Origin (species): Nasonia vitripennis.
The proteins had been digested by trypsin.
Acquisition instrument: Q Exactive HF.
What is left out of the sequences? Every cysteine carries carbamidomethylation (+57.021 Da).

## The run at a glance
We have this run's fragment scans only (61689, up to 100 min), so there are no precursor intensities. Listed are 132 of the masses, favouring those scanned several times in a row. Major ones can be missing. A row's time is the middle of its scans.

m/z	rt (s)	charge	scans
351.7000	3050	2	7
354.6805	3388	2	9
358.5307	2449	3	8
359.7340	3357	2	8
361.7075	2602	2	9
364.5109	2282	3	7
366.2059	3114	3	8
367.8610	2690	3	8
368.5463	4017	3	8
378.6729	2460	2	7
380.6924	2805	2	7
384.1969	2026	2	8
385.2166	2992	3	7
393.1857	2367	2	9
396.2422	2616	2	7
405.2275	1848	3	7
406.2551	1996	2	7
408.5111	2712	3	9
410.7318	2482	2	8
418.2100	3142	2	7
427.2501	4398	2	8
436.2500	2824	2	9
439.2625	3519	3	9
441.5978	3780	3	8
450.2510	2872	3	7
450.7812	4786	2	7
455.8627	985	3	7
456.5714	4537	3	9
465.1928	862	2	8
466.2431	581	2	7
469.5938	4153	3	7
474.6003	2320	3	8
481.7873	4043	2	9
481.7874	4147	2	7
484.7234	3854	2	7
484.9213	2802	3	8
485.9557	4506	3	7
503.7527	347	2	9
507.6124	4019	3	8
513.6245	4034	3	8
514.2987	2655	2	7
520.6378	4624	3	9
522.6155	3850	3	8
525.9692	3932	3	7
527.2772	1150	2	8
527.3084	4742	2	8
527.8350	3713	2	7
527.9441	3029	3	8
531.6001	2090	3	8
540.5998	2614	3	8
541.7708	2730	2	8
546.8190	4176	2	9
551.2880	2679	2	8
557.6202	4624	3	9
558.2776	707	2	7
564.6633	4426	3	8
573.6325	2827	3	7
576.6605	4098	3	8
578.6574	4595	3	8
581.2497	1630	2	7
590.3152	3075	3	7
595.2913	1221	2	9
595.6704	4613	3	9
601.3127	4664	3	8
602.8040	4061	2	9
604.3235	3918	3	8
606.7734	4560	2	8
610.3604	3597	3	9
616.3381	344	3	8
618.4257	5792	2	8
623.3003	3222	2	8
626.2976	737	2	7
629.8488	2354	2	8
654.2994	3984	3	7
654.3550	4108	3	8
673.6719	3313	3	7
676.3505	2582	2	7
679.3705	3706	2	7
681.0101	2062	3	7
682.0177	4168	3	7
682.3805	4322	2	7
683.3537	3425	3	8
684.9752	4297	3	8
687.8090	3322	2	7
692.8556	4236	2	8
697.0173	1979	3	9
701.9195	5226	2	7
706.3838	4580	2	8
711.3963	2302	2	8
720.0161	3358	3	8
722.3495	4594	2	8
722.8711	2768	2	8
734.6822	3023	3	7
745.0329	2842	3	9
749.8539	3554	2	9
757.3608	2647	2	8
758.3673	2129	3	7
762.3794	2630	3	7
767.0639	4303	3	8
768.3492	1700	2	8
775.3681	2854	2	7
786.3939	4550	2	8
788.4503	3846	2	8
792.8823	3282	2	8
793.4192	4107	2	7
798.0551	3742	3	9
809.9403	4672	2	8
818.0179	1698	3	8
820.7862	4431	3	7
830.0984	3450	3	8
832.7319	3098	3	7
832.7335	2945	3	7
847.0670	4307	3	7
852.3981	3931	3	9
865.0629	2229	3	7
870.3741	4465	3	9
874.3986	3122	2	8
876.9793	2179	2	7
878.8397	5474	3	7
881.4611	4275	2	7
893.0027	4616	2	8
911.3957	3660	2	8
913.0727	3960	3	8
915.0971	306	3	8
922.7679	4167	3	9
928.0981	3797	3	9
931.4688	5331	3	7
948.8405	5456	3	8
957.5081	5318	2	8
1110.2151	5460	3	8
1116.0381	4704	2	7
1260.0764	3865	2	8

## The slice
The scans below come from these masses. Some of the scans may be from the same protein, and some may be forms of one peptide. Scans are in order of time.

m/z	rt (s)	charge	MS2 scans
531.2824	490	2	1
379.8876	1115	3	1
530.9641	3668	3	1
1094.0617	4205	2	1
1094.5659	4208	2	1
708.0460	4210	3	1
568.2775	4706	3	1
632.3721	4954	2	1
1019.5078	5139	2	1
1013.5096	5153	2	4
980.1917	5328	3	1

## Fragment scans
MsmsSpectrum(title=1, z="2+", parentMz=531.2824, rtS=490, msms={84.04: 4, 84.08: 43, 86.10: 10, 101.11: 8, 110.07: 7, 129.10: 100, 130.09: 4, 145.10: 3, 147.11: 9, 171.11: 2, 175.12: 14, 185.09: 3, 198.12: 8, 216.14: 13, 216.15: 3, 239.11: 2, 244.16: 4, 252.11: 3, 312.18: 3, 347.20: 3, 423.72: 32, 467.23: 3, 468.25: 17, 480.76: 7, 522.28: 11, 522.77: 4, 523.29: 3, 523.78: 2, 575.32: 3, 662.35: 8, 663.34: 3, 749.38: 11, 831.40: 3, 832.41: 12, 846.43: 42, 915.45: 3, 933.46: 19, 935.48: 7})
Labelled peaks:
y1 +R 175.12
y3 +AT 347.20
y5 +VE 575.32
y6 +S 662.35
y7 +S 749.38
y8 +P 846.43
y8^2 423.72
y9 +S 933.46
y9^2 467.23
b2 +KS 216.14
y9-H2O 915.45
b2-H2O 198.12
a1 101.11
p-H2O^2 522.28
p-NH3^2 522.77
internal SP 185.09
imm(E-H2O) 84.04
imm(K-NH3) 84.08
Best hit: KSPSSVEATR - 0.99

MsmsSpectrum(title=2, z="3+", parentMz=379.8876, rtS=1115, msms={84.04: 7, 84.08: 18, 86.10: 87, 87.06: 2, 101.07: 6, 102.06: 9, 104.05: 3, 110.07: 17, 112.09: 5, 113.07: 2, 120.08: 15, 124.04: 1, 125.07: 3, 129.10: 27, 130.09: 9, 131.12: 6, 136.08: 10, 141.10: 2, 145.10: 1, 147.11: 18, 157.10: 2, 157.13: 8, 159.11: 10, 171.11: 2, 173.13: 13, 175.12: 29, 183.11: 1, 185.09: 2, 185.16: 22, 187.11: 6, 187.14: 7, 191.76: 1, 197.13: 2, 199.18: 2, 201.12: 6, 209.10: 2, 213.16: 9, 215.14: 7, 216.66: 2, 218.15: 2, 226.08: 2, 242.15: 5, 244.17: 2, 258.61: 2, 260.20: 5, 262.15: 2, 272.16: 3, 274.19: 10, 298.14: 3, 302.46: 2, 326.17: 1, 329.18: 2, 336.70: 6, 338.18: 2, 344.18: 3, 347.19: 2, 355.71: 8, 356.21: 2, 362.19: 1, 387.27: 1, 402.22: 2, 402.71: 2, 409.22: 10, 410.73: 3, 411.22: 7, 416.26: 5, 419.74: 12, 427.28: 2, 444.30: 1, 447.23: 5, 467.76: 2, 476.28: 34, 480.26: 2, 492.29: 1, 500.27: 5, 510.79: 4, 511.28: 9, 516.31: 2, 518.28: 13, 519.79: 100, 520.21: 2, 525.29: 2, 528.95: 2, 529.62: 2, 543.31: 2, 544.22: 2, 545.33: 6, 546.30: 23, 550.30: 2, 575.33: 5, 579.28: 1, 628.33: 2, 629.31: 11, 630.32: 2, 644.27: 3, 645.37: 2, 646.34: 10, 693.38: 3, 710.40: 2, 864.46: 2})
Labelled peaks:
y1 +R 175.12
y3 +LR 444.30
y5^2 +HE 355.71
y6^2 +Q 419.74
y7^2 +I 476.28
y8^2 +S 519.79
b2 +VS 187.11
y3-NH3 427.28
y5-NH3 693.38
y5-NH3^2 347.19
y6-H2O^2 410.73
y7-NH3^2 467.76
y8-H2O^2 510.79
y8-NH3^2 511.28
b4-NH3 411.22
a2 159.11
internal SI-CO 173.13
internal SI-H2O 183.11
internal SI 201.12
internal IQ 242.15
internal SIQ 329.18
imm(E-H2O) 84.04
imm(L/I) 86.10
imm(Q) 101.07
imm(E) 102.06
imm(H) 110.07
imm(R-NH3) 112.09
Best hit: VSIQHELRR - 0.99

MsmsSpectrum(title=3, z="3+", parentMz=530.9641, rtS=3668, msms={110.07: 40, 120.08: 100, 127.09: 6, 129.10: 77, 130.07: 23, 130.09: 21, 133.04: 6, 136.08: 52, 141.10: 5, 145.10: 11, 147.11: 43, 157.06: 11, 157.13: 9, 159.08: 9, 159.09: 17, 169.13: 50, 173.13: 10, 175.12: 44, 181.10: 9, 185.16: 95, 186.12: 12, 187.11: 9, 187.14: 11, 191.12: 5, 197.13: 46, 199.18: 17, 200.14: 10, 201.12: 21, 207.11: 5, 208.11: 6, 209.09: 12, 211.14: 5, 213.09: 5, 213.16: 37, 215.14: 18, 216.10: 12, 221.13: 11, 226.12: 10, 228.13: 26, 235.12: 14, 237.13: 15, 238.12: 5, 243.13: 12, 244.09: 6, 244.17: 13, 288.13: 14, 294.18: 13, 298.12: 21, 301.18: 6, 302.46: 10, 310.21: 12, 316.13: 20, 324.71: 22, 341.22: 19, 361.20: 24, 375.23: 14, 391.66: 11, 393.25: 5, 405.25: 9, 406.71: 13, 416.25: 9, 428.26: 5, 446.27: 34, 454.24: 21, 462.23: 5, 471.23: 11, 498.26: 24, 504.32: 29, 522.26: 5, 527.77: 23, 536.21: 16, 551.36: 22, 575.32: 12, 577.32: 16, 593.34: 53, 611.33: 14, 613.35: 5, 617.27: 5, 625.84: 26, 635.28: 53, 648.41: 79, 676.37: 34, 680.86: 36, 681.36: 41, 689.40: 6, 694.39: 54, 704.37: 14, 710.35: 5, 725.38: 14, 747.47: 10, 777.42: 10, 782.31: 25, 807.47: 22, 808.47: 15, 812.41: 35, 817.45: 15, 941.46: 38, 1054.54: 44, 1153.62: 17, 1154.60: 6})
Labelled peaks:
y1 +R 175.12
y2 +W 361.20
y3 +H 498.26
y5 +NL 725.38
y6 +S 812.41
y6^2 406.71
y7 +E 941.46
y7^2 471.23
y8 +L 1054.54
y8^2 527.77
y9 +V 1153.62
y9^2 577.32
y10^2 +P 625.84
b2 +LV 213.16
b3 +Q 341.22
y7-H2O^2 462.23
y11-H2O^2 680.86
y11-NH3^2 681.36
a2 185.16
internal PVL 310.21
imm(H) 110.07
imm(W) 159.09
Best hit: LVQPVLESNLHWR - 0.99
Likely interfering peptide: HPDADVM[+15.9949]ITFASLR, 3+, precursor 530.26. Ions: b2 235.12, y3 375.23, y4 446.27, b5 536.21, y5 593.34, b6 635.28, y6 694.39, b7 782.31, y7 807.47

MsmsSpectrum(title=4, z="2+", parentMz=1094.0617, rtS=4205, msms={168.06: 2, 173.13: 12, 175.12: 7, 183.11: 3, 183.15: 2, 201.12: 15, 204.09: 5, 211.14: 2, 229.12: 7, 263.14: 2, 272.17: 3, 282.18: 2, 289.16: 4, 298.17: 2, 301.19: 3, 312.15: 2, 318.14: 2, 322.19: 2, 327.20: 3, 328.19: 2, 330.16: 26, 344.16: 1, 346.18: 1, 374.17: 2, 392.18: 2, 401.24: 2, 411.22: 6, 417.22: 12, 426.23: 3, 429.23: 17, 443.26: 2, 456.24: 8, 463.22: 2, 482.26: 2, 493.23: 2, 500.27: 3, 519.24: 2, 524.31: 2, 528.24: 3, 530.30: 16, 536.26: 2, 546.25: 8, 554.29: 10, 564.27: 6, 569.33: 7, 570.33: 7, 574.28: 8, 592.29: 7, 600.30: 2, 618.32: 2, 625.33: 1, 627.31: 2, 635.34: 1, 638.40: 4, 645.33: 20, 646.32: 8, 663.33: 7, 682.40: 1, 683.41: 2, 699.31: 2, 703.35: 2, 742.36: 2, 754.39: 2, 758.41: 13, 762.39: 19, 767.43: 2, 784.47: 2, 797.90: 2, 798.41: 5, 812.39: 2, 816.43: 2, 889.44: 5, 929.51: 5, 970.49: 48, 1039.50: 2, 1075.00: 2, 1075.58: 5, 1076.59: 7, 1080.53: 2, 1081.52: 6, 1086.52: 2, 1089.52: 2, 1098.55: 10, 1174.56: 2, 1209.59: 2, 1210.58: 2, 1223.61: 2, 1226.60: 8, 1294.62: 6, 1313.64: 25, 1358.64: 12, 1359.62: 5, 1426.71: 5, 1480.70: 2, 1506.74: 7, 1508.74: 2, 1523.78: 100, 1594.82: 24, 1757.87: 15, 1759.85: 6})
Labelled peaks:
y1 +R 175.12
y2 +N 289.16
y3 +Q 417.22
y4 +I 530.30
y5 +D 645.33
y6 +L 758.41
y8 +PD 970.49
y9 +Q 1098.55
y10 +Q 1226.60
y11 +S 1313.64
y12 +I 1426.71
y13 +P 1523.78
y13^2 762.39
y14 +A 1594.82
y14^2 797.90
y15 +Y 1757.87
b2 +TV 201.12
b3 +E 330.16
b4 +V 429.23
b5 +Y 592.29
b6 +A 663.33
y5-H2O 627.31
y9-H2O 1080.53
y9-NH3 1081.52
y10-NH3 1209.59
y13-NH3 1506.74
b2-H2O 183.11
b3-H2O 312.15
b4-H2O 411.22
b5-H2O 574.28
a2 173.13
a4 401.24
a6 635.34
internal PI-CO 183.15
internal PI 211.14
internal VE 229.12
internal VY 263.14
internal API 282.18
internal PIS 298.17
internal VEV 328.19
internal SQQ 344.16
internal EVY 392.18
internal PISQ 426.23
internal EVYA 463.22
internal PISQQ 554.29
y14^2+i 798.41
Best hit: TVEVYAPISQQPDLDIQNR selected as M+1 - 0.99

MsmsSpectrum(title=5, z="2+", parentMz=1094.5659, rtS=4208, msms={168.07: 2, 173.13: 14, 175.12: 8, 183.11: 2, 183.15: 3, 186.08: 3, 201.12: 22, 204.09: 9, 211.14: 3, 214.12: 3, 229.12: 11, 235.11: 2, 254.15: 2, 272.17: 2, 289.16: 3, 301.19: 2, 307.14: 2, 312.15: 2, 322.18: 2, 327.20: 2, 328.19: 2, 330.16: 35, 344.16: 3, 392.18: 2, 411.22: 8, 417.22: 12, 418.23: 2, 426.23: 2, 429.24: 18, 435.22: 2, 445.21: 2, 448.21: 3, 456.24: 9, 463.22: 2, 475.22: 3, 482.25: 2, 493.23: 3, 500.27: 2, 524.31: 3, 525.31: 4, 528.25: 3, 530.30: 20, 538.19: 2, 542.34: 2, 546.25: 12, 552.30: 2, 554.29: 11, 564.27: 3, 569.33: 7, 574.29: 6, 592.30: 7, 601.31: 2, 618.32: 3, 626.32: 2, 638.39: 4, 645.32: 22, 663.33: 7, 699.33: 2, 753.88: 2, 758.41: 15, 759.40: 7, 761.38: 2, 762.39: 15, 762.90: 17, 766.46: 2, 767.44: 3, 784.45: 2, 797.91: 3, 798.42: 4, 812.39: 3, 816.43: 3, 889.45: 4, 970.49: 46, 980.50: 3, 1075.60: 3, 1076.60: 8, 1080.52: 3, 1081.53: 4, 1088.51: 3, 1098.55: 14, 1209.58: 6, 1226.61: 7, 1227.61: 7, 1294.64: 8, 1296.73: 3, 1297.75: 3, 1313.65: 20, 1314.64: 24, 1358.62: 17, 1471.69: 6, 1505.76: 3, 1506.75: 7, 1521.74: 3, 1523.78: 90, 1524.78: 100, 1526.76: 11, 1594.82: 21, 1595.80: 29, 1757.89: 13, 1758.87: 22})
Labelled peaks:
y1 +R 175.12
y2 +N 289.16
y3 +Q 417.22
y4 +I 530.30
y5 +D 645.32
y6 +L 758.41
y8 +PD 970.49
y9 +Q 1098.55
y10 +Q 1226.61
y13 +PIS 1523.78
y13^2 762.39
y14 +A 1594.82
y14^2 797.91
b2 +TV 201.12
b3 +E 330.16
b4 +V 429.24
b5 +Y 592.30
b6 +A 663.33
y9-NH3 1081.53
y10-NH3 1209.58
y13-H2O 1505.76
y13-NH3 1506.75
y13-NH3^2 753.88
b2-H2O 183.11
b3-H2O 312.15
b4-H2O 411.22
b5-H2O 574.29
a2 173.13
internal PI-CO 183.15
internal PI 211.14
internal VE 229.12
internal YA 235.11
internal VEV 328.19
internal SQQ 344.16
internal EVY 392.18
internal PISQ 426.23
internal EVYA 463.22
internal PISQQ 554.29
y13^2+i 762.90
y14^2+i 798.42
y10+i 1227.61
y13+i 1524.78
Best hit: TVEVYAPISQQPDLDIQNR selected as M+2 - 0.99

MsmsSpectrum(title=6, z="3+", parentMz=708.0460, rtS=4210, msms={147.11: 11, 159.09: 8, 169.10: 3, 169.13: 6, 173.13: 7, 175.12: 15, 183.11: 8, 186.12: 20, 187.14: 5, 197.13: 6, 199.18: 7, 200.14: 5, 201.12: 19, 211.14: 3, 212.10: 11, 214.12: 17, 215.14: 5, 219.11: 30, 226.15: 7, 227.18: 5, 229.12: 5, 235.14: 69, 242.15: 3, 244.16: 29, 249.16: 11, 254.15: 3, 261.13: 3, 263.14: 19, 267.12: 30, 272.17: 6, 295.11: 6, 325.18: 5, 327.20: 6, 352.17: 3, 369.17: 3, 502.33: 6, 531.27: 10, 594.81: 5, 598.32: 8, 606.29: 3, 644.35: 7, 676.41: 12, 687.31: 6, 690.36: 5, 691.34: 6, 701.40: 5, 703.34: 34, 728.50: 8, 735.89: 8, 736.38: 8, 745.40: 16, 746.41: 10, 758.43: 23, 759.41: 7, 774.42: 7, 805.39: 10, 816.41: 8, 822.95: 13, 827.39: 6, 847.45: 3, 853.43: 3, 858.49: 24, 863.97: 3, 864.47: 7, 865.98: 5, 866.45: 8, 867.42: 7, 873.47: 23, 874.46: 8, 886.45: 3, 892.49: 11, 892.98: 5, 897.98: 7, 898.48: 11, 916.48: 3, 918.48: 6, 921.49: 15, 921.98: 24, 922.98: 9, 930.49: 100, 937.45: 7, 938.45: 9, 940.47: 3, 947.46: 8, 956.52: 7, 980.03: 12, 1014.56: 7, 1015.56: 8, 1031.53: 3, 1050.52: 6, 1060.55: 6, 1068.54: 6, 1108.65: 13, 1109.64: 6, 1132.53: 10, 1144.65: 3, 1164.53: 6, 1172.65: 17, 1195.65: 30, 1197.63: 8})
Labelled peaks:
y1 +R 175.12
y4 +ITL 502.33
y6 +LL 728.50
y12^2 701.40
y13^2 +N 758.43
y14^2 +E 822.95
y15^2 +T 873.47
y16^2 +N 930.49
y17^2 +V 980.03
b2 +YV 263.14
y3-H2O^2 186.12
y15-H2O^2 864.47
y16-H2O^2 921.49
y16-NH3^2 921.98
a2 235.14
Best hit: YVNTENSLSRDDLLITLR - 0.99

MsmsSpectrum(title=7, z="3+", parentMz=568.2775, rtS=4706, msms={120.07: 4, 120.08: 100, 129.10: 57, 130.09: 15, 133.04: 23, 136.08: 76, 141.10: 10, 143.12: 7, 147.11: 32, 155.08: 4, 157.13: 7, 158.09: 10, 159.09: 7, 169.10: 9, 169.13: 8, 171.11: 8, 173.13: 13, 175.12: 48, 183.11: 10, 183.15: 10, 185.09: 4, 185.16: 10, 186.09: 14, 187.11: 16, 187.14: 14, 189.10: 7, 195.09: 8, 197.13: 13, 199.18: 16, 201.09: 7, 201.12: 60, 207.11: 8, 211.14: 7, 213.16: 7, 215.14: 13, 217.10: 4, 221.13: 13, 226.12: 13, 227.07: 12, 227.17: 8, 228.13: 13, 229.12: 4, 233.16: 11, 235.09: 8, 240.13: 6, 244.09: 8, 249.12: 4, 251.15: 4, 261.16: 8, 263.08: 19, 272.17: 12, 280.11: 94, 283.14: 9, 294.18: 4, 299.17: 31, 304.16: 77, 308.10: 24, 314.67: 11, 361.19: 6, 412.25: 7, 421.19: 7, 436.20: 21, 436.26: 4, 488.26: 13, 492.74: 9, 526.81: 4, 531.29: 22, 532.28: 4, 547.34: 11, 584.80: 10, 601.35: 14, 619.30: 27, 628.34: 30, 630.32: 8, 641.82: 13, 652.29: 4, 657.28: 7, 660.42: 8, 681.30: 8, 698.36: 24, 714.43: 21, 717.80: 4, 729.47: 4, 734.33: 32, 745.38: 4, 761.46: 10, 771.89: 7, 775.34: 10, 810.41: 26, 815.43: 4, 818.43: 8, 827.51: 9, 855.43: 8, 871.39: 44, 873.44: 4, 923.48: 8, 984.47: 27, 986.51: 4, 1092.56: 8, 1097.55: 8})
Labelled peaks:
y1 +R 175.12
y2 +E 304.16
y5 +SID 619.30
y6 +D 734.33
y7 +H 871.39
y7^2 436.20
y8 +L 984.47
y8^2 492.74
y9 +L 1097.55
y10^2 +A 584.80
y11^2 +N 641.82
y12^2 +L 698.36
y13^2 +F 771.89
b2 +CF 308.10
b3 +L 421.19
y1-NH3 158.09
a1 133.04
a2 280.11
internal LNA 299.17
internal LNAL 412.25
imm(F) 120.08
Best hit: CFLNALLHDSIDER - 0.99

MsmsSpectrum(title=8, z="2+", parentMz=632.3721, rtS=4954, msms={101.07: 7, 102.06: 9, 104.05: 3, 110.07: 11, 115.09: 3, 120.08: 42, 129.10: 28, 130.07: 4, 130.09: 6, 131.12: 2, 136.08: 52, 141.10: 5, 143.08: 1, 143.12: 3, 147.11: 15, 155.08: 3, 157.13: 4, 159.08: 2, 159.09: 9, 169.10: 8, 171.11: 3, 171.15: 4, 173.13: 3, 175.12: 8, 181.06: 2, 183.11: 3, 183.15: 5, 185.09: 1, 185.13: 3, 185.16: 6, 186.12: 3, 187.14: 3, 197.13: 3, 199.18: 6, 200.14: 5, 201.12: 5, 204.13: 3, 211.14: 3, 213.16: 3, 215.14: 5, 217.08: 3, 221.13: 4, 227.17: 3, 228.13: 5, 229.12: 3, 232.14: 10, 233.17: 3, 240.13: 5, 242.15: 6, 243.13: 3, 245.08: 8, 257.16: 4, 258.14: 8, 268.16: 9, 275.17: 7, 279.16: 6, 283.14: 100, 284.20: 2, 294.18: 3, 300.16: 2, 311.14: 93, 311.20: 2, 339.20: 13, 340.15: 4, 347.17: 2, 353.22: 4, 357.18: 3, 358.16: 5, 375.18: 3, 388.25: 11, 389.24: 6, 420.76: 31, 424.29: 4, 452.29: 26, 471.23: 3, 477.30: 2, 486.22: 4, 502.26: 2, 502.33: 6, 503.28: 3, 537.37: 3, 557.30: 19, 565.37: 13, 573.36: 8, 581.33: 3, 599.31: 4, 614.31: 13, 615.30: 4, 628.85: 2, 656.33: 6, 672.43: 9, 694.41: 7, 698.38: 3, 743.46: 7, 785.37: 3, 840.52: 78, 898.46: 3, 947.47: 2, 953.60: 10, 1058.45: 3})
Labelled peaks:
y1 +K 147.11
y3 +IE 389.24
y5 +AL 573.36
y6 +V 672.43
y7 +A 743.46
y8 +P 840.52
y8^2 420.76
y9 +I 953.60
y9^2 477.30
b2 +YF 311.14
y1-H2O 129.10
y1-NH3 130.09
y2-H2O 258.14
a2 283.14
internal PA-CO 141.10
internal AV-CO 143.12
internal AL-CO 157.13
internal PA 169.10
internal AV 171.11
internal IP-CO 183.15
internal AL 185.13
internal LI-CO 199.18
internal IP 211.14
internal IE-CO 215.14
internal LI 227.17
internal AVA 242.15
internal IE 243.13
internal PAV 268.16
internal VAL 284.20
internal PAVA 339.20
internal PAVAL 452.29
internal PAVALI 565.37
imm(E) 102.06
imm(F) 120.08
imm(Y) 136.08
Best hit: YFIPAVALIEK - 0.99

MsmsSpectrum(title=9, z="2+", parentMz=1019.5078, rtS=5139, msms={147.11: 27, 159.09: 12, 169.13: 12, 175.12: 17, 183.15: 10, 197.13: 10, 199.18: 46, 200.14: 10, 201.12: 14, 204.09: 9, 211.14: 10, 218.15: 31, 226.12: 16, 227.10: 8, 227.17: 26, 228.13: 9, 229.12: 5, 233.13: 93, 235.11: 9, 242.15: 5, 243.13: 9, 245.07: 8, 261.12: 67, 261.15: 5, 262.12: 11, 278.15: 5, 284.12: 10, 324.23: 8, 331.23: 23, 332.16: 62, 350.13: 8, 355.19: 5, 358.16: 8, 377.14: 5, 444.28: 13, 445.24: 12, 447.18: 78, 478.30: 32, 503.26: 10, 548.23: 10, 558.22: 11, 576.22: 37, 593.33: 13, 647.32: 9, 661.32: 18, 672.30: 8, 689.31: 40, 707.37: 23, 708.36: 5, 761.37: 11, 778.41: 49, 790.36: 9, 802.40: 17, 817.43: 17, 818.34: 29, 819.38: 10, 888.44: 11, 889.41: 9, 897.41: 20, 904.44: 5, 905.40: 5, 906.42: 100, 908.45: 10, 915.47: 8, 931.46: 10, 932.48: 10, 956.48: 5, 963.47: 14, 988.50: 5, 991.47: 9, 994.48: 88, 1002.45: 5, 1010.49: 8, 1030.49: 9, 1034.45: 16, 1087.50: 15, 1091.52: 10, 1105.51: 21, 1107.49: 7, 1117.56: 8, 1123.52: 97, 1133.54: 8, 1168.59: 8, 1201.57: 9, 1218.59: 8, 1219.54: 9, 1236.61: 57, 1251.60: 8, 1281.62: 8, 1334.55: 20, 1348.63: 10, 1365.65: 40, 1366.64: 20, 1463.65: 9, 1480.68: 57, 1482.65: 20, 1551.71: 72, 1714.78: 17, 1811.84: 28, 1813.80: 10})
Labelled peaks:
y1 +K 147.11
y2 +A 218.15
y3 +L 331.23
y4 +F 478.30
y5 +D 593.33
y6 +N 707.37
y7 +A 778.41
y9 +SE 994.48
y10 +E 1123.52
y11 +L 1236.61
y12 +E 1365.65
y13 +D 1480.68
y14 +A 1551.71
y15 +Y 1714.78
y16 +P 1811.84
y16^2 906.42
b2 +LL 227.17
b3 +P 324.23
b7 802.40
y2-H2O 200.14
y2-NH3 201.12
y10-H2O 1105.51
y11-H2O 1218.59
y12-NH3 1348.63
y13-NH3 1463.65
y16-H2O^2 897.41
a2 199.18
p-H2O^2 1010.49
internal LP-CO 183.15
internal LP 211.14
internal PY-CO 233.13
internal YA 235.11
internal EL 243.13
internal DE 245.07
internal PY 261.12
internal PYA 332.16
internal YAD 350.13
internal DEL 358.16
internal NDF 377.14
internal LPYA 445.24
internal PYAD 447.18
internal PYADEL 689.31
Best hit: LLPYADELESEANDFLAK - 0.99

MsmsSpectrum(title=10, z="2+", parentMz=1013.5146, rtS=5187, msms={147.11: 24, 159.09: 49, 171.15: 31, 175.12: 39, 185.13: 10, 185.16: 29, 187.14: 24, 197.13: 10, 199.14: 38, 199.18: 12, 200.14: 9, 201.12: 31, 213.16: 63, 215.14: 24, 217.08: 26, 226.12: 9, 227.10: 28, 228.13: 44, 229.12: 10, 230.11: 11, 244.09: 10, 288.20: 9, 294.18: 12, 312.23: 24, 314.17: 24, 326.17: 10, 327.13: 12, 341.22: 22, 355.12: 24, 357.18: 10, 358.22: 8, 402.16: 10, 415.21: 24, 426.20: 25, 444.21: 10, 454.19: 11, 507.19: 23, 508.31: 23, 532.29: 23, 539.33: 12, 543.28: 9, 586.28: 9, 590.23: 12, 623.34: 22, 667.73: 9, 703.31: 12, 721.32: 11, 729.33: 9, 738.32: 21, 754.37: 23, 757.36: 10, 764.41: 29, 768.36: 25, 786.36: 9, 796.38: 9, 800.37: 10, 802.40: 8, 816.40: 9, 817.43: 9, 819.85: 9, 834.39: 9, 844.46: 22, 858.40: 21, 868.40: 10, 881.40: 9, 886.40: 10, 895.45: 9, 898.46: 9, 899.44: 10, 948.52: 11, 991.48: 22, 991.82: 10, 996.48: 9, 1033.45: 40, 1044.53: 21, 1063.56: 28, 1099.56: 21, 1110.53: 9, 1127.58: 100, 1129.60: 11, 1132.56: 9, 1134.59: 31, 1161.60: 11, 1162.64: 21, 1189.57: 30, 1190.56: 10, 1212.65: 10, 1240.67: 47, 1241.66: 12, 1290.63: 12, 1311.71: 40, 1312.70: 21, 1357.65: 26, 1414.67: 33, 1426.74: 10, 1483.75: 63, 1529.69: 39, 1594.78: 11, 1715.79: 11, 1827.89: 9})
Labelled peaks:
y1 +K 147.11
y2 +F 294.18
y4 +TI 508.31
y5 +D 623.34
y6 +M 754.37
y9 +LPY 1127.58
y10 +L 1240.67
y11 +A 1311.71
y12 +D 1426.74
y13 +G 1483.75
y16 +DTQ 1827.89
b2 +VV 199.14
b3 +D 314.17
b4 +T 415.21
b5 +Q 543.28
b8 +GDA 786.36
b9 +L 899.44
y8-H2O 996.48
y14-NH3 1594.78
b8-H2O 768.36
a2 171.15
internal GDA 244.09
internal GDAL 357.18
internal DTQG 402.16
internal VDTQ 444.21
internal PYMD 507.19
internal PYMDTI 721.32
Best hit: VVDTQGDALLPYMDTIFK - 0.99
Likely interfering peptide: VIVWNGPAGVFEFDNFSK, 2+, precursor 1013.51. Ions: b2 213.16, b3 312.23, y7 886.40, y12 1357.65, y13 1414.67

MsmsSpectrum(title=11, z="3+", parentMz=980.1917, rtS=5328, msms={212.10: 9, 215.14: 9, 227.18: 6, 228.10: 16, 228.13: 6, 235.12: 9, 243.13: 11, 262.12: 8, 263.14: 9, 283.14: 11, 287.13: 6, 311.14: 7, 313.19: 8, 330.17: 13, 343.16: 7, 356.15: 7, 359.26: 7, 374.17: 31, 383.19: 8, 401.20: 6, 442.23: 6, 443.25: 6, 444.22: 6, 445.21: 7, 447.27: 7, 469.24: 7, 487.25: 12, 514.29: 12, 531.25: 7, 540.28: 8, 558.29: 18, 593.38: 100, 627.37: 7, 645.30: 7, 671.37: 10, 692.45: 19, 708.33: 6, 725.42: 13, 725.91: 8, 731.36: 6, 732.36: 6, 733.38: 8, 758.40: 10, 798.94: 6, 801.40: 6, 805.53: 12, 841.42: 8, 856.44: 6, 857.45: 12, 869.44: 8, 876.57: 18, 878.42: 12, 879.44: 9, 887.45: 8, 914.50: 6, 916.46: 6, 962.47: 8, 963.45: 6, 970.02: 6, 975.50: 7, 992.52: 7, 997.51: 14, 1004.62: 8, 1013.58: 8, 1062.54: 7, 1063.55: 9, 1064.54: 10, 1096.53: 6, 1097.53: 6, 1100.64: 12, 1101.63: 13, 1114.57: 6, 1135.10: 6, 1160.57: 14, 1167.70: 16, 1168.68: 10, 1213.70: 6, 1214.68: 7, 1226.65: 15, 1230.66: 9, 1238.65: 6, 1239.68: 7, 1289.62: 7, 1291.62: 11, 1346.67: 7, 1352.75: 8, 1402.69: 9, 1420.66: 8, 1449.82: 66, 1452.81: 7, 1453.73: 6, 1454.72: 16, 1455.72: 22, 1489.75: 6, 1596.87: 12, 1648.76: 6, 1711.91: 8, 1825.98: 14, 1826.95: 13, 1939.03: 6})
Labelled peaks:
y3 +IVK 359.26
y5 +PH 593.38
y6 +V 692.45
y7 +L 805.53
y8 +A 876.57
y9 +Q 1004.62
y10 +Y 1167.70
y12 +NA 1352.75
y13 +P 1449.82
y13^2 725.42
y14 +F 1596.87
y14^2 798.94
y15 +D 1711.91
y16 +N 1825.98
y17 +I 1939.03
y17^2 970.02
y22^2 1226.65
b4 374.17
b5 +I 487.25
b6 +A 558.29
b7 +L 671.37
b8 +S 758.40
b9 +E 887.45
b14 1489.75
b3-H2O 228.10
b4-H2O 356.15
b5-H2O 469.24
b6-H2O 540.28
b9-H2O 869.44
internal PN 212.10
internal EI-CO 215.14
internal II 227.18
internal IN 228.13
internal PH 235.12
internal EI 243.13
internal PNA 283.14
internal SAQ 287.13
internal AQI 313.19
internal LSE 330.17
internal IND 343.16
internal ALSE 401.20
internal LSEI 443.25
internal LVPH 447.27
Best hit: SSAQIALSEIINDFPNAYQALVPHIVK - 0.99

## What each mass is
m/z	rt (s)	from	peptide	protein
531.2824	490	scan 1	KSPSSVEATR	Proteasome activator complex subunit 4 (A0A7M7J081)
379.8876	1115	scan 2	VSIQHELRR	Proteasome activator complex subunit 4 (A0A7M7J081)
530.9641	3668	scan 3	LVQPVLESNLHWR	Proteasome activator complex subunit 4 (A0A7M7J081)
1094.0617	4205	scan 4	TVEVYAPISQQPDLDIQNR selected as M+1	Proteasome activator complex subunit 4 (A0A7M7J081)
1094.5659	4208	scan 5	TVEVYAPISQQPDLDIQNR selected as M+2	Proteasome activator complex subunit 4 (A0A7M7J081)
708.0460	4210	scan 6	YVNTENSLSRDDLLITLR	Proteasome activator complex subunit 4 (A0A7M7J081)
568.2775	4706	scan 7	CFLNALLHDSIDER	Proteasome activator complex subunit 4 (A0A7M7J081)
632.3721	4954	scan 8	YFIPAVALIEK	Proteasome activator complex subunit 4 (A0A7M7J081)
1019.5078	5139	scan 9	LLPYADELESEANDFLAK	Proteasome activator complex subunit 4 (A0A7M7J081)
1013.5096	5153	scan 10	VVDTQGDALLPYMDTIFK	Proteasome activator complex subunit 4 (A0A7M7J081)
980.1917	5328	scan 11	SSAQIALSEIINDFPNAYQALVPHIVK	Proteasome activator complex subunit 4 (A0A7M7J081)

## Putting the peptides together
- Scans 1, 2, 3, 4, 5, 6, 7, 8, 9, 10 and 11: 10 peptides of Proteasome activator complex subunit 4 (A0A7M7J081). These scans cover residues 49-66, 699-716, 798-826, 957-965, 996-1022, 1155-1167, 1193-1206, 1282-1300 and 1553-1562 of its 1829 residues.